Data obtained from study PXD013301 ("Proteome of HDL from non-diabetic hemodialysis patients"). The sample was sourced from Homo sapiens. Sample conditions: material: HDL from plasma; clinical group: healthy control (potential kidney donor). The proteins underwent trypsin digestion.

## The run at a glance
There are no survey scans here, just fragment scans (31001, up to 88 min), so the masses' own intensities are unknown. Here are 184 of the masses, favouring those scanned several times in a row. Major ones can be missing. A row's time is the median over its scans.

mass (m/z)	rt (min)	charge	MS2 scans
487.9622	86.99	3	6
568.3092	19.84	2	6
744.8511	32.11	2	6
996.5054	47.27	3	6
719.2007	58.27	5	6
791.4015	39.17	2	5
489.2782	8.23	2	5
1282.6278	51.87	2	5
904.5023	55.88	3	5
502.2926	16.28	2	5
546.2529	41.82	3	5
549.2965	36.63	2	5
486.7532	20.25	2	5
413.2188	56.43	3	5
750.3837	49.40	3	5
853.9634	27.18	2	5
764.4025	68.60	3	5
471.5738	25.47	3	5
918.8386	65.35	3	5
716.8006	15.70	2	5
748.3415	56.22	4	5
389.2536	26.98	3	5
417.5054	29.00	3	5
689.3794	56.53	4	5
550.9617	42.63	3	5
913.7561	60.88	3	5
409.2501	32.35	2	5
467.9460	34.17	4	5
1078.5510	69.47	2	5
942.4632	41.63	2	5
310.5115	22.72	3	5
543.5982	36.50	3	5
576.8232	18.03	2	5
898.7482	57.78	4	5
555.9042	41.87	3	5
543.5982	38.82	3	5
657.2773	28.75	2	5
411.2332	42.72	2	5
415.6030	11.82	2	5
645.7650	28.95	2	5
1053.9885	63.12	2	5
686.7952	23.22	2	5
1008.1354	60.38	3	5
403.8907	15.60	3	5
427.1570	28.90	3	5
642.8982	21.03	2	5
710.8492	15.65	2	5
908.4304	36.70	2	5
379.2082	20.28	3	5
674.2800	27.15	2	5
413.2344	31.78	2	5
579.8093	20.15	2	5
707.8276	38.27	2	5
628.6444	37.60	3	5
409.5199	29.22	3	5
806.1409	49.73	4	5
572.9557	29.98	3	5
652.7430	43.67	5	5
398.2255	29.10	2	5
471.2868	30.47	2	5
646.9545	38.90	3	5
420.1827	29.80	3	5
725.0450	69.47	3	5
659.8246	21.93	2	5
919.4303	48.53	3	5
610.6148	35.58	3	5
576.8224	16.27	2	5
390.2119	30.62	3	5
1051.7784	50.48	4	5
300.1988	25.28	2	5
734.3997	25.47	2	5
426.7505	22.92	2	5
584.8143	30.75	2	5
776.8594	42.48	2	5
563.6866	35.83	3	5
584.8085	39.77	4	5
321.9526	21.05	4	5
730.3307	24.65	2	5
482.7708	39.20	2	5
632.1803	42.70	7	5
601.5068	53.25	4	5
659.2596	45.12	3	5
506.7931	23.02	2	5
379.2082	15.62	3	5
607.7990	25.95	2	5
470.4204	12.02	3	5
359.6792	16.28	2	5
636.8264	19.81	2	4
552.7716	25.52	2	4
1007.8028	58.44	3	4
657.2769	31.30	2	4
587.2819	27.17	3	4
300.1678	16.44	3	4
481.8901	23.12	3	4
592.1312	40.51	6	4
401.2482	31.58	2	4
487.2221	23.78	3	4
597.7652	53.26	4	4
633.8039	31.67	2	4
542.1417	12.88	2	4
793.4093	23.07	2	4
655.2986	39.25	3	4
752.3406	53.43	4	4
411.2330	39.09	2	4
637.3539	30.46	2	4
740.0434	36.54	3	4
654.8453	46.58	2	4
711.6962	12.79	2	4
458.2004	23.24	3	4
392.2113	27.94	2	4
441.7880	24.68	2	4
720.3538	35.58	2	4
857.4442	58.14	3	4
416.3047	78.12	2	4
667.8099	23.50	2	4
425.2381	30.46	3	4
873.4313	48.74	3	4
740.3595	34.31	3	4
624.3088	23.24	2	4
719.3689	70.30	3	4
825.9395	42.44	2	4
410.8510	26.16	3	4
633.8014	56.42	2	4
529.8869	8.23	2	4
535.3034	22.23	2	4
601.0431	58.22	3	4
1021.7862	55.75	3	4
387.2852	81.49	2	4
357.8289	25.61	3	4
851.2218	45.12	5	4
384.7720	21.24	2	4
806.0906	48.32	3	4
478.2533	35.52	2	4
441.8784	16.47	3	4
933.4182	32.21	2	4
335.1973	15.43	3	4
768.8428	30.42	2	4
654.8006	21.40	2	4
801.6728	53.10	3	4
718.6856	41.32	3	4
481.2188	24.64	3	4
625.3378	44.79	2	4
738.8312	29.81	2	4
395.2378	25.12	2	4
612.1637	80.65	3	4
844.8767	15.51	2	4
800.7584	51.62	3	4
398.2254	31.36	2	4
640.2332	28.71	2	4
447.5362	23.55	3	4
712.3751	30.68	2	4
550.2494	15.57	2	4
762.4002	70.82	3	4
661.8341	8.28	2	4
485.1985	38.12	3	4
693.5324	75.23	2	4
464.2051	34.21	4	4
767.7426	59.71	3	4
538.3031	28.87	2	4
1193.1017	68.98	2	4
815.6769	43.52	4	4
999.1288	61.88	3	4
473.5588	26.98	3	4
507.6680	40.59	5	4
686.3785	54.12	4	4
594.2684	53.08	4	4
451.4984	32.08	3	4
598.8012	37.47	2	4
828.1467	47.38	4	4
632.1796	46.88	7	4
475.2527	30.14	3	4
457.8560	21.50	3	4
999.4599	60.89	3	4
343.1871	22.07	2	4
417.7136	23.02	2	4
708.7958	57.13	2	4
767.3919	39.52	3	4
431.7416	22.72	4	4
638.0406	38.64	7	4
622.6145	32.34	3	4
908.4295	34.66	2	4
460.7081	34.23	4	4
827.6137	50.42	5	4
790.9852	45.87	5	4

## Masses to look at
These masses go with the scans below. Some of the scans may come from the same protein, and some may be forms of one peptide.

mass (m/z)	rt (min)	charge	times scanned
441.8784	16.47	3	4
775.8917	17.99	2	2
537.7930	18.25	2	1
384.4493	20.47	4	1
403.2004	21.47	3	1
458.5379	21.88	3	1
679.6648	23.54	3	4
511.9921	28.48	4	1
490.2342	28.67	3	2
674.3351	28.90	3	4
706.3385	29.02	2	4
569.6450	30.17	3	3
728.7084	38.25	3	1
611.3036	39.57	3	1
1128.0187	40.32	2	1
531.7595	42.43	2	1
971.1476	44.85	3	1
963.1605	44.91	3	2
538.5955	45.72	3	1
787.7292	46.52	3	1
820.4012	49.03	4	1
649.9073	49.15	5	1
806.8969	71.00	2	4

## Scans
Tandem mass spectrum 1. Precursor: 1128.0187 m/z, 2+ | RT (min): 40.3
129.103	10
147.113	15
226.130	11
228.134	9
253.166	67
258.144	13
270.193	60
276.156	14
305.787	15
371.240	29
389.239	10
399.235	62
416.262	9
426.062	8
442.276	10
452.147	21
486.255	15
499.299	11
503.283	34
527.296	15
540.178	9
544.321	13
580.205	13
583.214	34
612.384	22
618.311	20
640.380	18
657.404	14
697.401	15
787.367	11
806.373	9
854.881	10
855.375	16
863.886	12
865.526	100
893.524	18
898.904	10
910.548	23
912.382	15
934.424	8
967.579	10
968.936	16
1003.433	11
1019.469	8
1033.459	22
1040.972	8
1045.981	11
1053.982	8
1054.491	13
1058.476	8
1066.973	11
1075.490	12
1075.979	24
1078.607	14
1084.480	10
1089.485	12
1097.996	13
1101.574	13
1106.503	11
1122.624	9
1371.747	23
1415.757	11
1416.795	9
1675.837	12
Peak identities: 147.113 is y1 +K, 276.156 is y2 +E, 389.239 is y3 +L, 503.283 is y4 +N, 618.311 is y5 +D, 270.193 is b2 +LR, 399.235 is b3 +E, 527.296 is b4 +Q, 640.380 is b5 +L, 697.401 is b6 +G, 893.524 is b8 +PV, 1122.624 is b10 +TQ, 129.103 is y1-18, 258.144 is y2-18, 486.255 is y4-17, 787.367 is y6-17, 934.424 is y7-17, 253.166 is b2-17, 371.240 is a3, 499.299 is a4, 612.384 is a5, 865.526 is a8
Candidate: LREQLGPVTQEFWDNLEK + an iron(III) ion in place of three protons (+52.911 Da) (site open) (prob. 0.90)
Protein: Apolipoprotein A-I (APOA1, P02647)

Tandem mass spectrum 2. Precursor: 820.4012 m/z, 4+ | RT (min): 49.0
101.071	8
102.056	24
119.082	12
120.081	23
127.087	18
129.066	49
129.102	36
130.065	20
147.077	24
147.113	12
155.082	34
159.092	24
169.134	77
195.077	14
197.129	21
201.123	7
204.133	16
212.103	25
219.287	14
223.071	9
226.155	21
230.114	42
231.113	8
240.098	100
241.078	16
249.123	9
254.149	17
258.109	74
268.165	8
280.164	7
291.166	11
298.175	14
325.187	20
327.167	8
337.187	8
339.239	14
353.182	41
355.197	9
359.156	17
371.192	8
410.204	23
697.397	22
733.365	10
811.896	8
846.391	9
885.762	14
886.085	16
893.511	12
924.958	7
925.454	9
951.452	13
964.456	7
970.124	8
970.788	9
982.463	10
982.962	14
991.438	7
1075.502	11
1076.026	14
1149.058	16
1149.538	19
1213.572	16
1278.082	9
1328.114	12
Peak identities: 147.113 is y1 +K, 924.958 is y15^2+, 982.463 is y16^2+ +D, 1075.502 is y17^2+ +W, 1149.058 is y18^2+ +F, 1213.572 is y19^2+ +E, 1328.114 is y21^2+ +TQ, 885.762 is y21^3+, 970.124 is y24^3+ +GPV, 258.109 is b2 +EQ, 371.192 is b3 +L, 129.102 is y1-18, 240.098 is b2-18, 241.078 is b2-17, 353.182 is b3-18, 410.204 is b4-18, 964.456 is b9-18, 102.056 is a1, 230.114 is a2, 127.087 is internal GP-28, 155.082 is internal GP, 169.134 is internal PV-28, 197.129 is internal PV, 201.123 is internal VT, 254.149 is internal GPV, 268.165 is internal LGP, 280.164 is internal PVT-18, 298.175 is internal PVT, 355.197 is internal GPVT, 359.156 is internal TQE, 101.071 is imm Q, 120.081 is imm F, 159.092 is imm W, 925.454 is y15^2+ iso1, 982.962 is y16^2+ iso1
Candidate: EQLGPVTQEFWDNLEK(+57.02)ETEGLRQEMSK (prob. 0.10); else EQLGPVTQEFWDNLEKETEGLRQE(+57.02)MSK (prob. 0.05); else EQLGPVTQEFWDNLEKETE(+57.02)GLRQEMSK (prob. 0.05); else EQLGPVTQEFWDNLE(+57.02)KETEGLRQEMSK (prob. 0.05)
The doubt is over which residue is modified.
Protein: Apolipoprotein A-I (APOA1, P02647), if the peptide is right

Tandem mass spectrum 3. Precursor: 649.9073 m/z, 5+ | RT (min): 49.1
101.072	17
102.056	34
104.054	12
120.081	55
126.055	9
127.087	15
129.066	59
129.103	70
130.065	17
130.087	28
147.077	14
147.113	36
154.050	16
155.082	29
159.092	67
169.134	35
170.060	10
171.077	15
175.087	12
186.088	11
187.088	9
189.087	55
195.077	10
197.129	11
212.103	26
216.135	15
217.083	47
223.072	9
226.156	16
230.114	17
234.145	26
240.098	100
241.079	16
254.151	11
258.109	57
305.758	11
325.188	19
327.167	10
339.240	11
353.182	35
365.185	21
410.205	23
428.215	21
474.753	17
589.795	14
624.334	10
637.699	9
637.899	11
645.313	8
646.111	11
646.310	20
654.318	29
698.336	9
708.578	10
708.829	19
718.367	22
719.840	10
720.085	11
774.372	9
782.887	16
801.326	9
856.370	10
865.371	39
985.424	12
Peak identities: 147.113 is y1 +K, 234.145 is y2 +S, 365.185 is y3 +M, 474.753 is y8^2+, 589.795 is y10^2+ +TE, 654.318 is y11^2+ +E, 718.367 is y12^2+ +K, 782.887 is y13^2+ +E, 258.109 is b2 +EQ, 428.215 is b4 +LG, 624.334 is b6 +PV, 129.103 is y1-18, 130.087 is y1-17, 216.135 is y2-18, 645.313 is y11-18^2+, 774.372 is y13-17^2+, 240.098 is b2-18, 353.182 is b3-18, 410.205 is b4-18, 102.056 is a1, 230.114 is a2, 646.310 is precursor-18^5+, 127.087 is internal GP-28, 155.082 is internal GP, 169.134 is internal PV-28, 197.129 is internal PV, 254.151 is internal GPV, 101.072 is imm Q, 104.054 is imm M, 120.081 is imm F, 159.092 is imm W
Candidate: EQLGPVTQEFWDNLEKETEGLRQEMSK and an aluminium ion in place of three protons (+23.958 Da), position not fixed by the fragments (prob. 0.40)
Protein: Apolipoprotein A-I (APOA1, P02647), if the peptide is right

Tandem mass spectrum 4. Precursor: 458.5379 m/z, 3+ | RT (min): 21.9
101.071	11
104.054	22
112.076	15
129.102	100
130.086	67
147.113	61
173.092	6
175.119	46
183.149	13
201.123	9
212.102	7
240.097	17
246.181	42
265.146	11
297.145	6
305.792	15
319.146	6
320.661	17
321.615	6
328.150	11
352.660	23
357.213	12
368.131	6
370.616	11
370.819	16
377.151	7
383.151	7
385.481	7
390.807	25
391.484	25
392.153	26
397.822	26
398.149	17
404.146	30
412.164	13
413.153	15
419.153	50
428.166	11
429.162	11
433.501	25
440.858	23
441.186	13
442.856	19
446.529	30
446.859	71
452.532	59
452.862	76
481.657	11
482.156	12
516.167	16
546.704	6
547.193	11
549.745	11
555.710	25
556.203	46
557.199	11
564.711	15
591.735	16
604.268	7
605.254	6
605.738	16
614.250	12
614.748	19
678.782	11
Peak identities: none
Candidate: none found

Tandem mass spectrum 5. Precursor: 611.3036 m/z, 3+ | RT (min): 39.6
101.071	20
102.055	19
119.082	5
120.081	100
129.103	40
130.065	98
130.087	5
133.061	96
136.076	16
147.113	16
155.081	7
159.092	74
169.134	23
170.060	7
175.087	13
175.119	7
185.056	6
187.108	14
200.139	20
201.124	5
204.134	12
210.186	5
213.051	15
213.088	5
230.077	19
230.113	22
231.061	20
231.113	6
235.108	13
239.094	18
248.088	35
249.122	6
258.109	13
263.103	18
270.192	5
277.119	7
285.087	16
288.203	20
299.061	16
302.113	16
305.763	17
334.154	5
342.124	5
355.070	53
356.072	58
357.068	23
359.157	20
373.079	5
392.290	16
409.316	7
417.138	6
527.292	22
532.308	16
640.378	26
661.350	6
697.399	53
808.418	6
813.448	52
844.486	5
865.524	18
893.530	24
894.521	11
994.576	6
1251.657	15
Against scan 1, this peptide measures about 423.13 Da lighter. The peaks in common include that scan's b2, b4, b5, b6 and b8.
Peak identities: 133.061 is y1 +N, 248.088 is y2 +D, 270.192 is b2 +LR, 527.292 is b4 +EQ, 640.378 is b5 +L, 697.399 is b6 +G, 893.530 is b8 +PV, 994.576 is b9 +T, 1251.657 is b11 +QE, 230.077 is y2-18, 231.061 is y2-17, 417.138 is y3-17, 865.524 is a8, 359.157 is internal TQE, 101.071 is imm Q, 102.055 is imm E, 120.081 is imm F, 159.092 is imm W
Candidate: LREQLGPVTQEFWDN (prob. 0.99)
Protein: Apolipoprotein A-I (APOA1, P02647)

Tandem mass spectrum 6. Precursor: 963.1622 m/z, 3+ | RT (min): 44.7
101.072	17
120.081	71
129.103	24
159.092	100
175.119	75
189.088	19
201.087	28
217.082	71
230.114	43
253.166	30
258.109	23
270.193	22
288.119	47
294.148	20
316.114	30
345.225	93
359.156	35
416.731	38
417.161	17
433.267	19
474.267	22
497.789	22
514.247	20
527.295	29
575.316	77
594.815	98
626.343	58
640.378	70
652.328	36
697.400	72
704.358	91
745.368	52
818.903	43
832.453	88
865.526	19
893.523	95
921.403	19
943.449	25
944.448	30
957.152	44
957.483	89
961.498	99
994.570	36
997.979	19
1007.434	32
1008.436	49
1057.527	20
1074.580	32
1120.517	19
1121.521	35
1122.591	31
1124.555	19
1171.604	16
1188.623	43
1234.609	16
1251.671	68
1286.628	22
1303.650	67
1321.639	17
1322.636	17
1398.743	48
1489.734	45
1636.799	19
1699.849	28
Against scan 5, the neutral mass is about 1055.58 Da heavier. The peaks in common include scan 5's b2, b4, b5, b6, b8, b9 and b11. Moved by the same mass: scan 5's y1 to 1188.623 (y10 here), y2 to 1303.650 (y11 here).
Peak identities: 175.119 is y1 +R, 345.225 is y3 +GL, 474.267 is y4 +E, 575.316 is y5 +T, 704.358 is y6 +E, 832.453 is y7 +K, 416.731 is y7^2+, 961.498 is y8 +E, 1074.580 is y9 +L, 1188.623 is y10 +N, 594.815 is y10^2+, 1303.650 is y11 +D, 652.328 is y11^2+, 1489.734 is y12 +W, 745.368 is y12^2+, 1636.799 is y13 +F, 818.903 is y13^2+, 997.979 is y16^2+ +TQE, 1124.555 is y19^2+ +GPV, 270.193 is b2 +LR, 527.295 is b4 +EQ, 640.378 is b5 +L, 697.400 is b6 +G, 893.523 is b8 +PV, 994.570 is b9 +T, 497.789 is b9^2+, 1251.671 is b11 +QE, 626.343 is b11^2+, 1398.743 is b12 +F, 1699.849 is b14 +WD, 1171.604 is y10-17, 1286.628 is y11-17, 253.166 is b2-17, 865.526 is a8, 957.152 is precursor-18^3+, 957.483 is precursor-17^3+, 230.114 is internal TQ, 258.109 is internal EQ, 288.119 is internal TEG, 359.156 is internal TQE, 417.161 is internal ETEG, 101.072 is imm Q, 120.081 is imm F, 159.092 is imm W
Candidate: LREQLGPVTQEFWDNLEKETEGLR (prob. 0.99)
Protein: Apolipoprotein A-I (APOA1, P02647)

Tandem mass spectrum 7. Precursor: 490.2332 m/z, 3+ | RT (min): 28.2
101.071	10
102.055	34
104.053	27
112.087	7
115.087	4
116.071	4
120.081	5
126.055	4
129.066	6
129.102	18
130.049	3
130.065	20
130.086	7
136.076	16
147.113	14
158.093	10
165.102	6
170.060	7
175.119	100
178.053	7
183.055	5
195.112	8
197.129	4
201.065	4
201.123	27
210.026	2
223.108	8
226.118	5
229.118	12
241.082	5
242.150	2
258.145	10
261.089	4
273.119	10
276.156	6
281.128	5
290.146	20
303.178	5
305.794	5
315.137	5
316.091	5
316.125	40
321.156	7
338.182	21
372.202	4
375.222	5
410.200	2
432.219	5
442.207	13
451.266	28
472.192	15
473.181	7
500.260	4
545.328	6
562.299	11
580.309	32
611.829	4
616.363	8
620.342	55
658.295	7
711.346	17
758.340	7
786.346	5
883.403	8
Peak identities: none
Candidate: not identified

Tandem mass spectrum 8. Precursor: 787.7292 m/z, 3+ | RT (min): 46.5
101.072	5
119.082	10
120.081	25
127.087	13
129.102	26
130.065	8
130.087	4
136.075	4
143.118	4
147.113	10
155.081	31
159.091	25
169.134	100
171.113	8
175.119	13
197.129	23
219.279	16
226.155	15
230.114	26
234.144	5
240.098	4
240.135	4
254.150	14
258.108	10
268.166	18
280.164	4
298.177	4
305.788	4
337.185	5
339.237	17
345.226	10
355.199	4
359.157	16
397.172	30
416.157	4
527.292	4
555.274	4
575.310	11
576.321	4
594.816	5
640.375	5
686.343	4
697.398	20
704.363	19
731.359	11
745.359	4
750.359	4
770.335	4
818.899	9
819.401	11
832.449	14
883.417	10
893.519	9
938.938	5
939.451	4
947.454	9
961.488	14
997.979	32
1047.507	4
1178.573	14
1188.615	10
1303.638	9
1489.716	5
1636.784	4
Compared with scan 6, this peptide measures about 526.30 Da lighter. Shared peaks include scan 6's y10, y10^2+, y11, y12, y12^2+, y13, y13^2+ and y16^2+.
Peak identities: 175.119 is y1 +R, 345.226 is y3 +GL, 575.310 is y5 +TE, 704.363 is y6 +E, 832.449 is y7 +K, 961.488 is y8 +E, 1188.615 is y10 +NL, 594.816 is y10^2+, 1303.638 is y11 +D, 1489.716 is y12 +W, 745.359 is y12^2+, 1636.784 is y13 +F, 818.899 is y13^2+, 883.417 is y14^2+ +E, 947.454 is y15^2+ +Q, 997.979 is y16^2+ +T, 1047.507 is y17^2+ +V, 171.113 is b2 +LG, 268.166 is b3 +P, 686.343 is y6-18, 938.938 is y15-17^2+, 143.118 is a2, 254.150 is internal GPV, 280.164 is internal PVT-18, 298.177 is internal PVT, 355.199 is internal GPVT, 359.157 is internal TQE, 416.157 is internal WDN, 555.274 is internal PVTQE, 101.072 is imm Q, 120.081 is imm F, 159.091 is imm W, 819.401 is y13^2+ iso1
Candidate: LGPVTQEFWDNLEKETEGLR (prob. 0.99)
Protein: Apolipoprotein A-I (APOA1, P02647)

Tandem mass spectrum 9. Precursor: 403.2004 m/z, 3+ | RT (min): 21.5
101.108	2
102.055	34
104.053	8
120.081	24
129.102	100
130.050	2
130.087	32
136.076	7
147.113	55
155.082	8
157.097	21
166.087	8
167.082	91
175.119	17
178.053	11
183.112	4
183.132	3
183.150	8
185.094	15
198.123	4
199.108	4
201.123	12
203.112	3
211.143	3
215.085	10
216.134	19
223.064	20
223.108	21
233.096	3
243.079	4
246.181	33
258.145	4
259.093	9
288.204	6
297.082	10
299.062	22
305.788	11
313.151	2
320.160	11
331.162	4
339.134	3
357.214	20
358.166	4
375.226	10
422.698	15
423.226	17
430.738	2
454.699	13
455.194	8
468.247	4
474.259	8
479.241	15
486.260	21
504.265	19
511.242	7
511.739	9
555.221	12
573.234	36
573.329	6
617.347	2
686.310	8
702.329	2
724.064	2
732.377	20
Peak identities: 147.113 is y1 +K, 246.181 is y2 +V, 375.226 is y3 +E, 504.265 is y4 +E, 617.347 is y5 +L, 732.377 is y6 +D, 430.738 is y7^2+ +K, 474.259 is y8^2+ +S, 129.102 is y1-18, 130.087 is y1-17, 357.214 is y3-18, 486.260 is y4-18, 243.079 is b2-18, 573.234 is b5-18, 686.310 is b6-18, 102.055 is a1, 233.096 is a2, 313.151 is internal SKD-18, 331.162 is internal SKD, 101.108 is imm K, 104.053 is imm M
Candidate: EMSKDLEEVK (prob. 0.99)
Protein: Apolipoprotein A-I (APOA1, P02647)

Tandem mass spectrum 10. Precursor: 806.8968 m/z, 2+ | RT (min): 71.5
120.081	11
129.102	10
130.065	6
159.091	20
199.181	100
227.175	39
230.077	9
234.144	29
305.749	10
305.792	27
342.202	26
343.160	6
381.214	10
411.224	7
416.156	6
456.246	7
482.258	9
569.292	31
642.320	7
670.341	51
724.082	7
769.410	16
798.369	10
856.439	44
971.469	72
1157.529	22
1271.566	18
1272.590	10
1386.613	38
Peak identities: 234.144 is y2 +SK, 381.214 is y3 +F, 482.258 is y4 +T, 569.292 is y5 +S, 670.341 is y6 +T, 769.410 is y7 +V, 856.439 is y8 +S, 971.469 is y9 +D, 1386.613 is y12 +DNW, 227.175 is b2 +LL, 342.202 is b3 +D, 456.246 is b4 +N, 642.320 is b5 +W, 129.102 is y1-18, 199.181 is a2, 230.077 is internal DN, 343.160 is internal LDN, 416.156 is internal DNW, 120.081 is imm F, 159.091 is imm W
Candidate: LLDNWDSVTSTFSK (prob. 0.99)
Protein: Apolipoprotein A-I (APOA1, P02647)

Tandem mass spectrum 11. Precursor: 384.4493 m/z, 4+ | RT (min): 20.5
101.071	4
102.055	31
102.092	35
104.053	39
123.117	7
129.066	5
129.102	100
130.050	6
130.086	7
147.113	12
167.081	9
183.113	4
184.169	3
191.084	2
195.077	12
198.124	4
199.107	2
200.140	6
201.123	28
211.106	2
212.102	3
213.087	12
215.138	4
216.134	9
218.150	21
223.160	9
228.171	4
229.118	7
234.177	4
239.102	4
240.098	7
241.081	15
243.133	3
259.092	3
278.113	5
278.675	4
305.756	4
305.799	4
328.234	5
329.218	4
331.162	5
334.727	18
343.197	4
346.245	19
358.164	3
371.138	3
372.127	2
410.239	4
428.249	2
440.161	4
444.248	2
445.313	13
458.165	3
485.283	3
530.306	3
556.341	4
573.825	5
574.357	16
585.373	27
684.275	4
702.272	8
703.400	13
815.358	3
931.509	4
Peak identities: 147.113 is y1 +K, 218.150 is y2 +A, 346.245 is y3 +K, 445.313 is y4 +V, 223.160 is y4^2+, 574.357 is y5 +E, 703.400 is y6 +E, 931.509 is y8 +DL, 530.306 is y9^2+ +K, 573.825 is y10^2+ +S, 129.102 is y1-18, 130.086 is y1-17, 200.140 is y2-18, 201.123 is y2-17, 328.234 is y3-18, 329.218 is y3-17, 556.341 is y5-18, 278.675 is y5-18^2+, 343.197 is y6-18^2+, 240.098 is b2-18, 241.081 is b2-17, 371.138 is b3-18, 458.165 is b4-18, 702.272 is b6-17, 815.358 is b7-17, 101.071 is a1, 198.124 is internal SK-18, 215.138 is internal LE-28, 216.134 is internal SK, 228.171 is internal VK, 229.118 is internal DL, 243.133 is internal LE, 259.092 is internal EE, 331.162 is internal SKD, 428.249 is internal EVKA, 444.248 is internal SKDL, 102.055 is imm E, 104.053 is imm M
Candidate: QEMSKDLEEVKAK (prob. 0.99)
Protein: Apolipoprotein A-I (APOA1, P02647)

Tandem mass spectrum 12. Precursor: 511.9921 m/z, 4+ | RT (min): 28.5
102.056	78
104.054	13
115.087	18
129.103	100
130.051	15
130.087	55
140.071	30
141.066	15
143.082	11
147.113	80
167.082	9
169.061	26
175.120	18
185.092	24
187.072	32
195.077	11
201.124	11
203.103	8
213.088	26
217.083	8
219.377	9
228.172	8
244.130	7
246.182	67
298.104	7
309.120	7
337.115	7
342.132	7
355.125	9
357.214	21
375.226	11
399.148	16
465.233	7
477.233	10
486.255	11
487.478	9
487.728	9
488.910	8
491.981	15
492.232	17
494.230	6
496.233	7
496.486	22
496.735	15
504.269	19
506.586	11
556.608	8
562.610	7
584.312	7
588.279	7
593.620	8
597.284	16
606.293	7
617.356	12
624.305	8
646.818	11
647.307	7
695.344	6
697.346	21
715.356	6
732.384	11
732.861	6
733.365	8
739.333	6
Peak identities: 147.113 is y1 +K, 246.182 is y2 +V, 375.226 is y3 +E, 504.269 is y4 +E, 617.356 is y5 +L, 562.610 is y14^3+, 129.103 is y1-18, 130.087 is y1-17, 228.172 is y2-18, 357.214 is y3-18, 486.255 is y4-18, 477.233 is y8-18^2+, 213.088 is b2-18, 342.132 is b3-18, 102.056 is a1, 203.103 is a2, 169.061 is internal EG-18, 187.072 is internal EG, 104.054 is imm M
Candidate: ETEGLRQEMSKDLEEVK with an aluminium ion in place of three protons (+23.958 Da); the site is not settled (prob. 0.40)
Protein: Apolipoprotein A-I (APOA1, P02647), if the peptide is right

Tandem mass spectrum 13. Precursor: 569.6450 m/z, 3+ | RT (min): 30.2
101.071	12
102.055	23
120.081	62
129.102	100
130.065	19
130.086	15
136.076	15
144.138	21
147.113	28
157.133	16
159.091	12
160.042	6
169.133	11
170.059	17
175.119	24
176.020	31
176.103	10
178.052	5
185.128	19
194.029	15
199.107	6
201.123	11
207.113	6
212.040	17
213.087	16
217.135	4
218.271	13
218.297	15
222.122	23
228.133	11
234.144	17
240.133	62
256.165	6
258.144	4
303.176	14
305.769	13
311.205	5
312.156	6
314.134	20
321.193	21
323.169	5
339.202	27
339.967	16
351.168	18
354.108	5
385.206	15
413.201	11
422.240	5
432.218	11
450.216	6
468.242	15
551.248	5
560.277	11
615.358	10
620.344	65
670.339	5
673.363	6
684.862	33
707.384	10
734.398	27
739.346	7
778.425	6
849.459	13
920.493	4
Peak identities: 175.119 is y1 +R, 303.176 is y3 +GA, 432.218 is y4 +E, 560.277 is y5 +Q, 673.363 is y6 +L, 620.344 is y11^2+, 684.862 is y12^2+ +E, 734.398 is y13^2+ +V, 240.133 is b2 +(-17.03)-QK, 339.202 is b3 +V, 468.242 is b4 +E, 222.122 is b2-18, 321.193 is b3-18, 311.205 is a3, 101.071 is imm Q, 102.055 is imm E
Candidate: (-17.03)-QKVEPLRAELQEGAR (prob. 0.99)
Protein: Apolipoprotein A-I (APOA1, P02647)

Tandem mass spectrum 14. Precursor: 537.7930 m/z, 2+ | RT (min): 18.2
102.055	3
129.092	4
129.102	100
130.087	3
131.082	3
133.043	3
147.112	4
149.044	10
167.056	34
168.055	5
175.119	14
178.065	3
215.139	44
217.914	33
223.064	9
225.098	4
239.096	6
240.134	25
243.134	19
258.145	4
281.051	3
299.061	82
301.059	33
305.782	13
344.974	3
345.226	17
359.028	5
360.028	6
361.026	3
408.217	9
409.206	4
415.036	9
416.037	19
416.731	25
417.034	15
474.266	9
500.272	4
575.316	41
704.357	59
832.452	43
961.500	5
Compared with scan 8, the neutral mass is about 1286.59 Da lighter. Shared peaks include that scan's y1, y3, y5, y6, y7 and y8.
Peak identities: 175.119 is y1 +R, 345.226 is y3 +GL, 474.266 is y4 +E, 575.316 is y5 +T, 704.357 is y6 +E, 832.452 is y7 +K, 416.731 is y7^2+, 961.500 is y8 +E, 243.134 is b2 +LE, 500.272 is b4 +KE, 408.217 is y7-17^2+, 215.139 is a2, 102.055 is imm E
Candidate: LEKETEGLR (prob. 0.99)
Protein: Apolipoprotein A-I (APOA1, P02647)

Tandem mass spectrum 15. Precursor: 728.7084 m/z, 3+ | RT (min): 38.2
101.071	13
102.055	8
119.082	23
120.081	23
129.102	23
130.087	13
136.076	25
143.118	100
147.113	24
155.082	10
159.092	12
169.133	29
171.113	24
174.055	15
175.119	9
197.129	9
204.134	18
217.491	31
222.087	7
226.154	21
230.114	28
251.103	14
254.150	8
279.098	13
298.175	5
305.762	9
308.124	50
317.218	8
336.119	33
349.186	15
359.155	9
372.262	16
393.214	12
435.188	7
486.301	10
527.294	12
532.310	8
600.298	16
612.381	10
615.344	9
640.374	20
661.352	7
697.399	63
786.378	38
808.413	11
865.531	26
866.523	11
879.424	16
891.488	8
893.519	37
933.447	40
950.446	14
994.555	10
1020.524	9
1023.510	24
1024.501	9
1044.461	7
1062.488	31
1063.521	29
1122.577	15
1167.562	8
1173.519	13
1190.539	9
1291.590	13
Relative to scan 1, this peptide measures about 70.92 Da lighter. The peaks in common include scan 1's b4, b5, b6, b8 and y1.
Peak identities: 147.113 is y1 +K, 600.298 is y5, 786.378 is y6 +W, 933.447 is y7 +F, 1062.488 is y8 +E, 1190.539 is y9 +Q, 1291.590 is y10 +T, 527.294 is b4, 640.374 is b5 +L, 697.399 is b6 +G, 893.519 is b8 +PV, 129.102 is y1-18, 130.087 is y1-17, 1173.519 is y9-17, 612.381 is a5, 254.150 is internal GPV, 298.175 is internal PVT, 359.155 is internal TQE, 101.071 is imm Q, 102.055 is imm E, 120.081 is imm F, 159.092 is imm W
Candidate: LREQLGPVTQEFWD(-18.01)NLEK (prob. 0.55); else LREQLGPVTQEFWDNLE(-18.01)K (prob. 0.35)
The doubt is over which residue is modified.
Protein: Apolipoprotein A-I (APOA1, P02647)

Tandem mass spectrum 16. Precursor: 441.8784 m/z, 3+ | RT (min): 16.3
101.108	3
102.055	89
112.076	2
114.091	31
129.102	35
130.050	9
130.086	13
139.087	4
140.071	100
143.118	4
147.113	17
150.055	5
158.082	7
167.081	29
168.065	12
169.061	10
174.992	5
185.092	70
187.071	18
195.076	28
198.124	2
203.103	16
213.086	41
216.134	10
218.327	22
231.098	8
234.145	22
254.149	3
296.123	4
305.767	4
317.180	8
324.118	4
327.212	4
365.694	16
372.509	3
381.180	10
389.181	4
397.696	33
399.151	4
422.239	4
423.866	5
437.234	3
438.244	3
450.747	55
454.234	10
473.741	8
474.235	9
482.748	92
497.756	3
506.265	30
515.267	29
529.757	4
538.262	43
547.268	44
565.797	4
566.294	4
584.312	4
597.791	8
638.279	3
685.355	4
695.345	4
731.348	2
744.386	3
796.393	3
Peak identities: 147.113 is y1 +K, 234.145 is y2 +S, 381.180 is y3 +M(+15.99), 638.279 is y5 +QE, 397.696 is y6^2+ +R, 454.234 is y7^2+ +L, 482.748 is y8^2+ +G, 547.268 is y9^2+ +E, 597.791 is y10^2+ +T, 231.098 is b2 +ET, 129.102 is y1-18, 130.086 is y1-17, 216.134 is y2-18, 317.180 is y3-64, 365.694 is y6-64^2+, 389.181 is y6-17^2+, 422.239 is y7-64^2+, 450.747 is y8-64^2+, 473.741 is y8-18^2+, 474.235 is y8-17^2+, 515.267 is y9-64^2+, 538.262 is y9-18^2+, 565.797 is y10-64^2+, 213.086 is b2-18, 399.151 is b4-18, 796.393 is b7-18, 102.055 is a1, 203.103 is a2, 169.061 is internal EG-18, 187.071 is internal EG, 327.212 is internal GLR, 101.108 is imm K, 566.294 is y10-64^2+ iso1
Candidate: ETEGLRQEM(+15.99)SK (prob. 0.99)
Protein: Apolipoprotein A-I (APOA1, P02647)

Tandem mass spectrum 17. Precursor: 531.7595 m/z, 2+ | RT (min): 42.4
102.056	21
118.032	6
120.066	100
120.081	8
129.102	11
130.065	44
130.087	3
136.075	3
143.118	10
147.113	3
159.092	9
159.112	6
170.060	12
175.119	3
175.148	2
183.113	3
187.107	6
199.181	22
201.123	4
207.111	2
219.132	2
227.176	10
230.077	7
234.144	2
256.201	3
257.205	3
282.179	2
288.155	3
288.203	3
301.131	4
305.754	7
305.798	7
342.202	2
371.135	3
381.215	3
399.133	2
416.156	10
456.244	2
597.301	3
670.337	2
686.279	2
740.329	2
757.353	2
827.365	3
Against scan 10, the neutral mass is about 550.27 Da lighter. Shared peaks include scan 10's b2, b3 and b4. Moved by the same mass: scan 10's y6 to 120.066 (y1 here), y7 to 219.132 (y2 here).
Peak identities: 120.066 is y1 +T, 219.132 is y2 +V, 227.176 is b2 +LL, 342.202 is b3 +D, 456.244 is b4 +N, 757.353 is b6 +WD, 102.056 is y1-18, 201.123 is y2-18, 288.155 is y3-18, 740.329 is b6-17, 827.365 is b7-17, 199.181 is a2, 159.112 is internal SV-28, 187.107 is internal SV, 230.077 is internal DN, 301.131 is internal NW, 416.156 is internal DNW, 159.092 is imm W
Candidate: LLDNWDSVT (prob. 0.99)
Protein: Apolipoprotein A-I (APOA1, P02647)

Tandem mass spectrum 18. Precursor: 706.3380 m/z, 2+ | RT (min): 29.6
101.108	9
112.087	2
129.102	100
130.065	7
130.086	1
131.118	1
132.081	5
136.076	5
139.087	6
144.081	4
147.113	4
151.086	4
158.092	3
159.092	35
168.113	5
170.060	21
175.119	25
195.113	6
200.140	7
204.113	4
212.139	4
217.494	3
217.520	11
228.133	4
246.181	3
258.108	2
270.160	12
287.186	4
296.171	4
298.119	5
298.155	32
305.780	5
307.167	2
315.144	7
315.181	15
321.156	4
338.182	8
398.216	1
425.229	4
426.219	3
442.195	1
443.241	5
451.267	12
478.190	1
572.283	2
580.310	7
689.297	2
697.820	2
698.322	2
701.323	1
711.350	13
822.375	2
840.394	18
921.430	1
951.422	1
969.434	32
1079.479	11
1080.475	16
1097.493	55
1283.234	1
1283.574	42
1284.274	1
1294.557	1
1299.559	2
Peak identities: 175.119 is y1 +R, 338.182 is y2 +Y, 451.267 is y3 +L, 580.310 is y4 +E, 711.350 is y5 +M, 840.394 is y6 +E, 969.434 is y7 +E, 1097.493 is y8 +Q, 1283.574 is y9 +W, 315.181 is b2 +KW, 443.241 is b3 +Q, 572.283 is b4 +E, 701.323 is b5 +E, 158.092 is y1-17, 321.156 is y2-17, 822.375 is y6-18, 951.422 is y7-18, 1079.479 is y8-18, 1080.475 is y8-17, 298.155 is b2-17, 425.229 is b3-18, 101.108 is a1, 287.186 is a2, 697.820 is precursor-17^2+, 258.108 is internal QE, 315.144 is internal WQ, 112.087 is imm R-17, 136.076 is imm Y, 159.092 is imm W, 698.322 is precursor-17^2+ iso1
Candidate: KWQEEMELYR (prob. 0.99)
Protein: Apolipoprotein A-I (APOA1, P02647)

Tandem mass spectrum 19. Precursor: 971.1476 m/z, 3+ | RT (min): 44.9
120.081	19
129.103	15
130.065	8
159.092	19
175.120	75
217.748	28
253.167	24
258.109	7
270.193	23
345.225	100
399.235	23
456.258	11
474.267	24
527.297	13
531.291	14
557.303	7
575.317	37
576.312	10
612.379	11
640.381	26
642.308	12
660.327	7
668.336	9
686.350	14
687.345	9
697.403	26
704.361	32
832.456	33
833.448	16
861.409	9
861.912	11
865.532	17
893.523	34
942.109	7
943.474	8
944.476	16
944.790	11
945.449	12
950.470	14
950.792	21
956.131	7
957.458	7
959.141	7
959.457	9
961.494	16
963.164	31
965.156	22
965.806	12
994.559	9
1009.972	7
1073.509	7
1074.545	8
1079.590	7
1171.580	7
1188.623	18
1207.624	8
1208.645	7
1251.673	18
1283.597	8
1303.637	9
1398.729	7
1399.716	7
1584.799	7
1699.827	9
Compared with scan 6, this peptide measures about 23.96 Da heavier. The peaks in common include that scan's y1, y3, y4, y5, y6, y7, y8 and y10. Moved by the same mass, divided by the ion's charge: that scan's y16^2+ to 1009.972.
Peak identities: 175.120 is y1 +R, 345.225 is y3 +GL, 474.267 is y4 +E, 575.317 is y5 +T, 704.361 is y6 +E, 832.456 is y7 +K, 961.494 is y8 +E, 1188.623 is y10 +NL, 1009.972 is y16^2+, 270.193 is b2 +LR, 399.235 is b3 +E, 527.297 is b4 +Q, 640.381 is b5 +L, 697.403 is b6 +G, 893.523 is b8 +PV, 994.559 is b9 +T, 1251.673 is b11 +QE, 1398.729 is b12 +F, 1584.799 is b13 +W, 456.258 is y4-18, 557.303 is y5-18, 686.350 is y6-18, 943.474 is y8-18, 944.476 is y8-17, 1171.580 is y10-17, 253.167 is b2-17, 865.532 is a8, 965.156 is precursor-18^3+, 258.109 is internal EQ, 120.081 is imm F, 159.092 is imm W
Candidate: LREQLGPVTQEFWDNLEKETEGLR + an aluminium ion in place of three protons (+23.958 Da) (site open) (prob. 0.90)
Protein: Apolipoprotein A-I (APOA1, P02647)

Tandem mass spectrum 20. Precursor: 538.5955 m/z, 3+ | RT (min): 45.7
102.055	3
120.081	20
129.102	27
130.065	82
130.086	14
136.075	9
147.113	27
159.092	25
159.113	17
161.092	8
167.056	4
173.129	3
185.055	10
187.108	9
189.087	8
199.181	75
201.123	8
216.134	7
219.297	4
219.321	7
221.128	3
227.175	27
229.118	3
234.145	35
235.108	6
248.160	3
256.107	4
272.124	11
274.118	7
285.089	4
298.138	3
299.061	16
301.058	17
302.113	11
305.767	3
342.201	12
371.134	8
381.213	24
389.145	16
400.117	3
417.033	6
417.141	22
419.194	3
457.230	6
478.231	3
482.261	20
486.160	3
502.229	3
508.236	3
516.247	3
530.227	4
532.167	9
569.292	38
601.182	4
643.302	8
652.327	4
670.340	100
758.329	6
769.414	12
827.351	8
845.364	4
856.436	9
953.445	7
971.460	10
Compared with scan 10, the neutral mass is about 0.99 Da heavier. Recurring here: that scan's y2, y3, y4, y5, y6, y7, y8 and y9. Shifted by that mass: scan 10's b4 to 457.230, b5 to 643.302.
Peak identities: 147.113 is y1 +K, 234.145 is y2 +S, 381.213 is y3 +F, 482.261 is y4 +T, 569.292 is y5 +S, 670.340 is y6 +T, 769.414 is y7 +V, 856.436 is y8 +S, 971.460 is y9 +D, 227.175 is b2 +LL, 342.201 is b3 +D, 457.230 is b4 +N(+0.98), 643.302 is b5 +W, 758.329 is b6 +D, 845.364 is b7 +S, 129.102 is y1-18, 130.086 is y1-17, 216.134 is y2-18, 652.327 is y6-18, 953.445 is y9-18, 827.351 is b7-18, 199.181 is a2, 159.113 is internal SV-28, 161.092 is internal TS-28, 173.129 is internal VT-28, 187.108 is internal SV, 189.087 is internal TS, 201.123 is internal VT, 229.118 is internal LD, 235.108 is internal FS, 274.118 is internal N(+0.98)W-28, 302.113 is internal N(+0.98)W, 371.134 is internal WDS-18, 389.145 is internal WDS, 417.141 is internal DN(+0.98)W, 530.227 is internal LDN(+0.98)W, 532.167 is internal DN(+0.98)WD, 120.081 is imm F, 159.092 is imm W
Candidate: LLDN(+0.98)WDSVTSTFSK (prob. 0.99)
Protein: Apolipoprotein A-I (APOA1, P02647)

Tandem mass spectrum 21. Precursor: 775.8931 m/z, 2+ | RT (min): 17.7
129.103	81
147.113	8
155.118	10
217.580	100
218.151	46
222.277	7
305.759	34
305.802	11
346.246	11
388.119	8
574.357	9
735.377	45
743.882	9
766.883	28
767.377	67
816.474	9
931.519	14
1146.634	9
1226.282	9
Against scan 11, the neutral mass is about 16.00 Da heavier. Shared peaks include scan 11's y1, y2, y3, y5 and y8.
Peak identities: 147.113 is y1 +K, 218.151 is y2 +A, 346.246 is y3 +K, 574.357 is y5 +EV, 816.474 is y7 +LE, 931.519 is y8 +D, 1146.634 is y10 +SK, 129.103 is y1-18, 388.119 is b3-17, 766.883 is precursor-18^2+, 767.377 is precursor-17^2+
Candidate: QEM(+15.99)SKDLEEVKAK (prob. 0.99)
Protein: Apolipoprotein A-I (APOA1, P02647)

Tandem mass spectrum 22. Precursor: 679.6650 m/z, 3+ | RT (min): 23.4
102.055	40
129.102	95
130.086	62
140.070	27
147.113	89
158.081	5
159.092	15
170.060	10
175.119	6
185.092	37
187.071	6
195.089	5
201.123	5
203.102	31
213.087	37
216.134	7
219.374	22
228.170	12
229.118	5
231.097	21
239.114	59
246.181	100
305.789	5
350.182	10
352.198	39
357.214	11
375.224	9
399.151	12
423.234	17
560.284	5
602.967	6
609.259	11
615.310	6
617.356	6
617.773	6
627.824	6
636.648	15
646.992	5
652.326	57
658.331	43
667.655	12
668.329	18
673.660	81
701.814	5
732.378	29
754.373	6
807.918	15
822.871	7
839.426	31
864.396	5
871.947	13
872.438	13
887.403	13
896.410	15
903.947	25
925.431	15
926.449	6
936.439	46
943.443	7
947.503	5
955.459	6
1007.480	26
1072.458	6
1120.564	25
Relative to scan 16, this peptide measures about 713.36 Da heavier. Shared peaks include that scan's b2 and y1. Shifted by that mass, divided by the ion's charge: scan 16's y2 to 947.503 (y8 here), y6^2+ to 754.373 (y12^2+ here), y8^2+ to 839.426 (y14^2+ here), y9^2+ to 903.947 (y15^2+ here).
Peak identities: 147.113 is y1 +K, 246.181 is y2 +V, 375.224 is y3 +E, 617.356 is y5 +LE, 732.378 is y6 +D, 947.503 is y8 +SK, 754.373 is y12^2+, 839.426 is y14^2+ +GL, 903.947 is y15^2+ +E, 602.967 is y15^3+, 636.648 is y16^3+ +T, 231.097 is b2 +ET, 943.443 is b8, 896.410 is b15^2+, 129.102 is y1-18, 130.086 is y1-17, 228.170 is y2-18, 357.214 is y3-18, 871.947 is y15-64^2+, 213.087 is b2-18, 399.151 is b4-18, 925.431 is b8-18, 701.814 is b12-18^2+, 887.403 is b15-18^2+, 102.055 is a1, 203.102 is a2, 658.331 is precursor-64^3+, 673.660 is precursor-18^3+, 187.071 is internal EG, 201.123 is internal DL-28, 216.134 is internal SK, 229.118 is internal DL
Candidate: ETEGLRQEM(+15.99)SKDLEEVK (prob. 0.99)
Protein: Apolipoprotein A-I (APOA1, P02647)

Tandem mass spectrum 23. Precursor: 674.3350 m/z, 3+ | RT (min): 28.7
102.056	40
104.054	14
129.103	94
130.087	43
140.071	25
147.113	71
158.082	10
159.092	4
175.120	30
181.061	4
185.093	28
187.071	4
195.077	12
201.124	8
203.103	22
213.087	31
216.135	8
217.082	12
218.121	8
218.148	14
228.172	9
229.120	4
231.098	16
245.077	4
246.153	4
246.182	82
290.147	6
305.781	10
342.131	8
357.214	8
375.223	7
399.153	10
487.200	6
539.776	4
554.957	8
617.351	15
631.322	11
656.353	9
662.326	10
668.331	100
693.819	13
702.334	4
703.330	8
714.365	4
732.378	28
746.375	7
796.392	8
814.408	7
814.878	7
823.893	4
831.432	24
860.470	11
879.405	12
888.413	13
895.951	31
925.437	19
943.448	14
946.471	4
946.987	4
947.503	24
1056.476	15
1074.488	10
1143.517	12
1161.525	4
Relative to scan 22, the neutral mass is about 15.99 Da lighter. Shared peaks include scan 22's b2, b8, y1, y2, y3, y5, y6 and y8. Moved by the same mass, divided by the ion's charge: scan 22's b15^2+ to 888.413, y12^2+ to 746.375, y14^2+ to 831.432, y15^2+ to 895.951, y16^3+ to 631.322.
Peak identities: 147.113 is y1 +K, 246.182 is y2 +V, 375.223 is y3 +E, 617.351 is y5 +LE, 732.378 is y6 +D, 860.470 is y7 +K, 947.503 is y8 +S, 539.776 is y9^2+ +M, 668.331 is y11^2+ +QE, 746.375 is y12^2+ +R, 831.432 is y14^2+ +GL, 895.951 is y15^2+ +E, 946.471 is y16^2+ +T, 631.322 is y16^3+, 231.098 is b2 +ET, 814.408 is b7, 943.448 is b8 +E, 1074.488 is b9 +M, 1161.525 is b10 +S, 823.893 is b14^2+, 888.413 is b15^2+ +E, 129.103 is y1-18, 130.087 is y1-17, 228.172 is y2-18, 357.214 is y3-18, 714.365 is y6-18, 213.087 is b2-18, 342.131 is b3-18, 399.153 is b4-18, 796.392 is b7-18, 925.437 is b8-18, 1056.476 is b9-18, 1143.517 is b10-18, 693.819 is b12-18^2+, 814.878 is b14-18^2+, 879.405 is b15-18^2+, 102.056 is a1, 203.103 is a2, 187.071 is internal EG, 201.124 is internal DL-28, 216.135 is internal SK, 229.120 is internal DL, 104.054 is imm M
Candidate: ETEGLRQEMSKDLEEVK (prob. 0.99)
Protein: Apolipoprotein A-I (APOA1, P02647)

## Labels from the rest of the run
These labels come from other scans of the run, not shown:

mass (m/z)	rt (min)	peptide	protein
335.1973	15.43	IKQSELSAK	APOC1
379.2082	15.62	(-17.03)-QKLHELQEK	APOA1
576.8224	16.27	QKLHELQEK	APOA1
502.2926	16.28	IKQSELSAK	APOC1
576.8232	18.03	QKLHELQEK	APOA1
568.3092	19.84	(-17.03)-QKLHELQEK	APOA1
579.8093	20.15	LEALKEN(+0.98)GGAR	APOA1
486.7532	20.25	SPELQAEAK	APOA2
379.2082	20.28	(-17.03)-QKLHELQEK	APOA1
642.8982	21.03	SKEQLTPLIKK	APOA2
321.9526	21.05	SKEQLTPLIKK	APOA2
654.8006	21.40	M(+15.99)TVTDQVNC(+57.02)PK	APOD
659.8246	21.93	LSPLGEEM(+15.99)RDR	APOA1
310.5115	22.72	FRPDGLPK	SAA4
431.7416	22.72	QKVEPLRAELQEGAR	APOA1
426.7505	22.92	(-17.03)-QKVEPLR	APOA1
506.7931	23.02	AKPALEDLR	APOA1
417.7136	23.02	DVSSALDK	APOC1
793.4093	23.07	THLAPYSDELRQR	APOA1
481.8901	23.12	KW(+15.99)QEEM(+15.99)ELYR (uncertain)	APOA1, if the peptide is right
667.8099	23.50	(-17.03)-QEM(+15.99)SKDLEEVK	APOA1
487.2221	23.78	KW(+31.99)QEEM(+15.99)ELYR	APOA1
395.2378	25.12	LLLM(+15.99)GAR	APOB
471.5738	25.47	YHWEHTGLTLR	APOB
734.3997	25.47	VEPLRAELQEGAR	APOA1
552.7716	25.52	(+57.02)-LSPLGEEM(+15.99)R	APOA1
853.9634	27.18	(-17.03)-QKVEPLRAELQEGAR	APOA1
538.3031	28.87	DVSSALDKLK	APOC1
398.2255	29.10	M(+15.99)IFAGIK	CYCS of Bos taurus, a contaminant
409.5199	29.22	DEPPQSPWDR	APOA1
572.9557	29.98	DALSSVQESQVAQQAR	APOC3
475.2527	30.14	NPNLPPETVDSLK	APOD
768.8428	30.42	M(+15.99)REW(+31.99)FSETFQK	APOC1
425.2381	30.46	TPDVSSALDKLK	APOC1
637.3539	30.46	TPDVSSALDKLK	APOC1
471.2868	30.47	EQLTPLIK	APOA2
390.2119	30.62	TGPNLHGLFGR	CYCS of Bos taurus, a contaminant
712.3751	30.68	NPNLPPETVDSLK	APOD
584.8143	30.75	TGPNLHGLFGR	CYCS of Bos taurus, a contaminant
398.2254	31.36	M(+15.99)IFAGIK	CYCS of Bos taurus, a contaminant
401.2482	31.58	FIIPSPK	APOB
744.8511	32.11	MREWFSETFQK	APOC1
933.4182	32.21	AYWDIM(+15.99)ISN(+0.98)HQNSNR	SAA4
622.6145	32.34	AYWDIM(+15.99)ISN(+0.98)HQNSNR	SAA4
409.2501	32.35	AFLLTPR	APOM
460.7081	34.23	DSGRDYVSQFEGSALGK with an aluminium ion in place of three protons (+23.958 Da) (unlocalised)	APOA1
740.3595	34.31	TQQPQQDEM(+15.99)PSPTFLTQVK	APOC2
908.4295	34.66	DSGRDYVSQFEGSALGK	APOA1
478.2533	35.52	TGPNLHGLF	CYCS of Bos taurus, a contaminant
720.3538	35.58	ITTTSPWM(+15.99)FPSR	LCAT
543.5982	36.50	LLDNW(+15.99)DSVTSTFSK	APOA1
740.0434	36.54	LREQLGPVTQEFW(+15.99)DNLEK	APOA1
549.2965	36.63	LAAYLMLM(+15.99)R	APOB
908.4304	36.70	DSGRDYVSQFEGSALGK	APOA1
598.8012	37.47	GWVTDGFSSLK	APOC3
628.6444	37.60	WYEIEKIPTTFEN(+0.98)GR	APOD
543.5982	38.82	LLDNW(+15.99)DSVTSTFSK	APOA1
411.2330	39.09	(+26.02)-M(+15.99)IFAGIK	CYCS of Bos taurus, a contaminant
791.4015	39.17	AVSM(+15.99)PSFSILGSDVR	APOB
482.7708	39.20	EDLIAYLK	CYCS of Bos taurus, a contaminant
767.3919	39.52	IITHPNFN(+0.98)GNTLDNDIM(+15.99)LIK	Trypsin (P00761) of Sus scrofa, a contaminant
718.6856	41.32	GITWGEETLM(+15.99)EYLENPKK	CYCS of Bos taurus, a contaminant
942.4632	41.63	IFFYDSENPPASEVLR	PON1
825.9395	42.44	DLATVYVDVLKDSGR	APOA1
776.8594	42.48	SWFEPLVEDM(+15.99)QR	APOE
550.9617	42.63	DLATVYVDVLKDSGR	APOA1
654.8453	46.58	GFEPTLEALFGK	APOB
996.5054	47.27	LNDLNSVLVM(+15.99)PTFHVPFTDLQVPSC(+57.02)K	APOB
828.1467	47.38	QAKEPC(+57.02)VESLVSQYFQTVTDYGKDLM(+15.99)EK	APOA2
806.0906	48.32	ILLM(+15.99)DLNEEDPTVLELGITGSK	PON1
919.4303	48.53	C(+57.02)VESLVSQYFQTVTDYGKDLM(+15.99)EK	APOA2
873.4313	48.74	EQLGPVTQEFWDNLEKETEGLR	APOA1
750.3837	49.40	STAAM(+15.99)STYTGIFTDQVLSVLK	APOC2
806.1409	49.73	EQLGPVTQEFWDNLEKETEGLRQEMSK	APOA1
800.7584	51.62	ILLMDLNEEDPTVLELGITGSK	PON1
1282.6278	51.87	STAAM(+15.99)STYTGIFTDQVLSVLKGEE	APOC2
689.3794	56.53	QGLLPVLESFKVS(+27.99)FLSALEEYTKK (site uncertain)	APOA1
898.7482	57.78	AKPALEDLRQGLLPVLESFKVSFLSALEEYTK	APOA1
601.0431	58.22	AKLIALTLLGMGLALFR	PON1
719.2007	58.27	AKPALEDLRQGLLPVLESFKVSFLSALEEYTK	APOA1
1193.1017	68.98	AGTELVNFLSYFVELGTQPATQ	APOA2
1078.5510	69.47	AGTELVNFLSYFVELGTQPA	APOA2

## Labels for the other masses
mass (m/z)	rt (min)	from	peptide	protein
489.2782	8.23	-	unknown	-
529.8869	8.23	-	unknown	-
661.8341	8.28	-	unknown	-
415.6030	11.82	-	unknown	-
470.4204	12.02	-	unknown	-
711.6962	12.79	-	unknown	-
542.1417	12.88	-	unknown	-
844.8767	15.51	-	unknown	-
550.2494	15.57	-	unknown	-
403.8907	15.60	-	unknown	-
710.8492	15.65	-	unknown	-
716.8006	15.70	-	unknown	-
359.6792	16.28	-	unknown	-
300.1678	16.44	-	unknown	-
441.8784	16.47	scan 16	ETEGLRQEM(+15.99)SK	APOA1
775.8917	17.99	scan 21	QEM(+15.99)SKDLEEVKAK	APOA1
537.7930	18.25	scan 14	LEKETEGLR	APOA1
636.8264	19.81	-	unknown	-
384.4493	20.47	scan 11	QEMSKDLEEVKAK	APOA1
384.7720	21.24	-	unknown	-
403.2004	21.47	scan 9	EMSKDLEEVK	APOA1
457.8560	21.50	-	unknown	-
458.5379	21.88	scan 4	unknown	-
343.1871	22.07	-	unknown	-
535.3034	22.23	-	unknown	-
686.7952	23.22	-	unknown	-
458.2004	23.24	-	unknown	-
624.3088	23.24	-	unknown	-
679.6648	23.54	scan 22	ETEGLRQEM(+15.99)SKDLEEVK	APOA1
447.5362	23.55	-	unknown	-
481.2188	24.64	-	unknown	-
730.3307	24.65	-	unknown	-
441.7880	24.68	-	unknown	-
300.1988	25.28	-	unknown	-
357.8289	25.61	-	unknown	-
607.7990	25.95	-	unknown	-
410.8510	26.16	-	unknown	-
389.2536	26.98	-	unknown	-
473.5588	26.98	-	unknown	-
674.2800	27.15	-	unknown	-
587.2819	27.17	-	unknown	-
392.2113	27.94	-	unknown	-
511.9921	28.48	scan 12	ETEGLRQEMSKDLEEVK with an aluminium ion in place of three protons (+23.958 Da) (unlocalised) (only a guess)	APOA1, if the peptide is right
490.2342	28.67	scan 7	unknown	-
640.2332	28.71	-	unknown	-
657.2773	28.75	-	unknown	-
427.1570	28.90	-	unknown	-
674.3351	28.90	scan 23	ETEGLRQEMSKDLEEVK	APOA1
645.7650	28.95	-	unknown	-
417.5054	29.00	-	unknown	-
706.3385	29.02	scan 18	KWQEEMELYR	APOA1
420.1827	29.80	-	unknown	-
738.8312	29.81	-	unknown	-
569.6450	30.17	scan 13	(-17.03)-QKVEPLRAELQEGAR	APOA1
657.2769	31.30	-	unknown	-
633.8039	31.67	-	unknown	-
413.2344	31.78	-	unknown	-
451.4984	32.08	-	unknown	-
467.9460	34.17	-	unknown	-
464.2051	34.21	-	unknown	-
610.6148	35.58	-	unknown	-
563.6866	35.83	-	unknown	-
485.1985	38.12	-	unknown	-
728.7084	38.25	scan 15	LREQLGPVTQEFWD(-18.01)NLEK (site uncertain)	APOA1
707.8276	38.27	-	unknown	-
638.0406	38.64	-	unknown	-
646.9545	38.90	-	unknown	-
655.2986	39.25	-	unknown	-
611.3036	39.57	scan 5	LREQLGPVTQEFWDN	APOA1
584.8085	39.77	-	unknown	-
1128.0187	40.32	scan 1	LREQLGPVTQEFWDNLEK plus an iron(III) ion in place of three protons (+52.911 Da), site not determined	APOA1
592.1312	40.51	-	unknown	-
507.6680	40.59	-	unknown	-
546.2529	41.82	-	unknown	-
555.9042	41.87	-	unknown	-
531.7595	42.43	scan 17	LLDNWDSVT	APOA1
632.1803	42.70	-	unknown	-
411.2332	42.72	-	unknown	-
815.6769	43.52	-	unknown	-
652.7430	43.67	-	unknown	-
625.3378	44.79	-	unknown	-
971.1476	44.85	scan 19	LREQLGPVTQEFWDNLEKETEGLR plus an aluminium ion in place of three protons (+23.958 Da), site not determined	APOA1
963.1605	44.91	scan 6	LREQLGPVTQEFWDNLEKETEGLR	APOA1
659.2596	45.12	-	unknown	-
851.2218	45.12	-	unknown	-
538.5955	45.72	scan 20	LLDN(+0.98)WDSVTSTFSK	APOA1
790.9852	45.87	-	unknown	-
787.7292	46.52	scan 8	LGPVTQEFWDNLEKETEGLR	APOA1
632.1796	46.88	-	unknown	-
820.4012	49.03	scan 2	EQLGPVTQEFWDNLEK(+57.02)ETEGLRQEMSK (only a guess)	APOA1, if the peptide is right
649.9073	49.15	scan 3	EQLGPVTQEFWDNLEKETEGLRQEMSK and an aluminium ion in place of three protons (+23.958 Da), position not fixed by the fragments (only a guess)	APOA1, if the peptide is right
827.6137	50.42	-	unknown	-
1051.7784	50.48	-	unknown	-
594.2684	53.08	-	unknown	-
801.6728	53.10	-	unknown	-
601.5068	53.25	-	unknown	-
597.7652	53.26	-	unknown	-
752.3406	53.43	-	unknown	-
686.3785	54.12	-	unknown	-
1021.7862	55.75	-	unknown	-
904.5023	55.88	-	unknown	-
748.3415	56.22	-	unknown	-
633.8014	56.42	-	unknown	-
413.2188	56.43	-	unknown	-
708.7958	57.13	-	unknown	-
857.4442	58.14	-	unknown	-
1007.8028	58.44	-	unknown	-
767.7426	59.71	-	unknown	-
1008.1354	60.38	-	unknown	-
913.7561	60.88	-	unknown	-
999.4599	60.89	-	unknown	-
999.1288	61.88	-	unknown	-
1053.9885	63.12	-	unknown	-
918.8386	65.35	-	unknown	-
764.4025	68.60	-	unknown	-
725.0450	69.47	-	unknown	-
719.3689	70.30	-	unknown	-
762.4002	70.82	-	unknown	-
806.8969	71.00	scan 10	LLDNWDSVTSTFSK	APOA1
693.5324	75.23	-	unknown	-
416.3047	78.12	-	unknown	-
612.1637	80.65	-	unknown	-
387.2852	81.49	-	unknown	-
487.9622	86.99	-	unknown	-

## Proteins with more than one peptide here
- Scans 1, 5, 6, 8, 9, 10, 11, 13, 14, 15, 16, 17, 18, 19, 20, 21, 22 and 23: 13 peptides of Apolipoprotein A-I (APOA1, P02647). These scans cover residues 70-120 and 131-155 of its 267 residues. Scans 2, 3 and 12 may belong here too.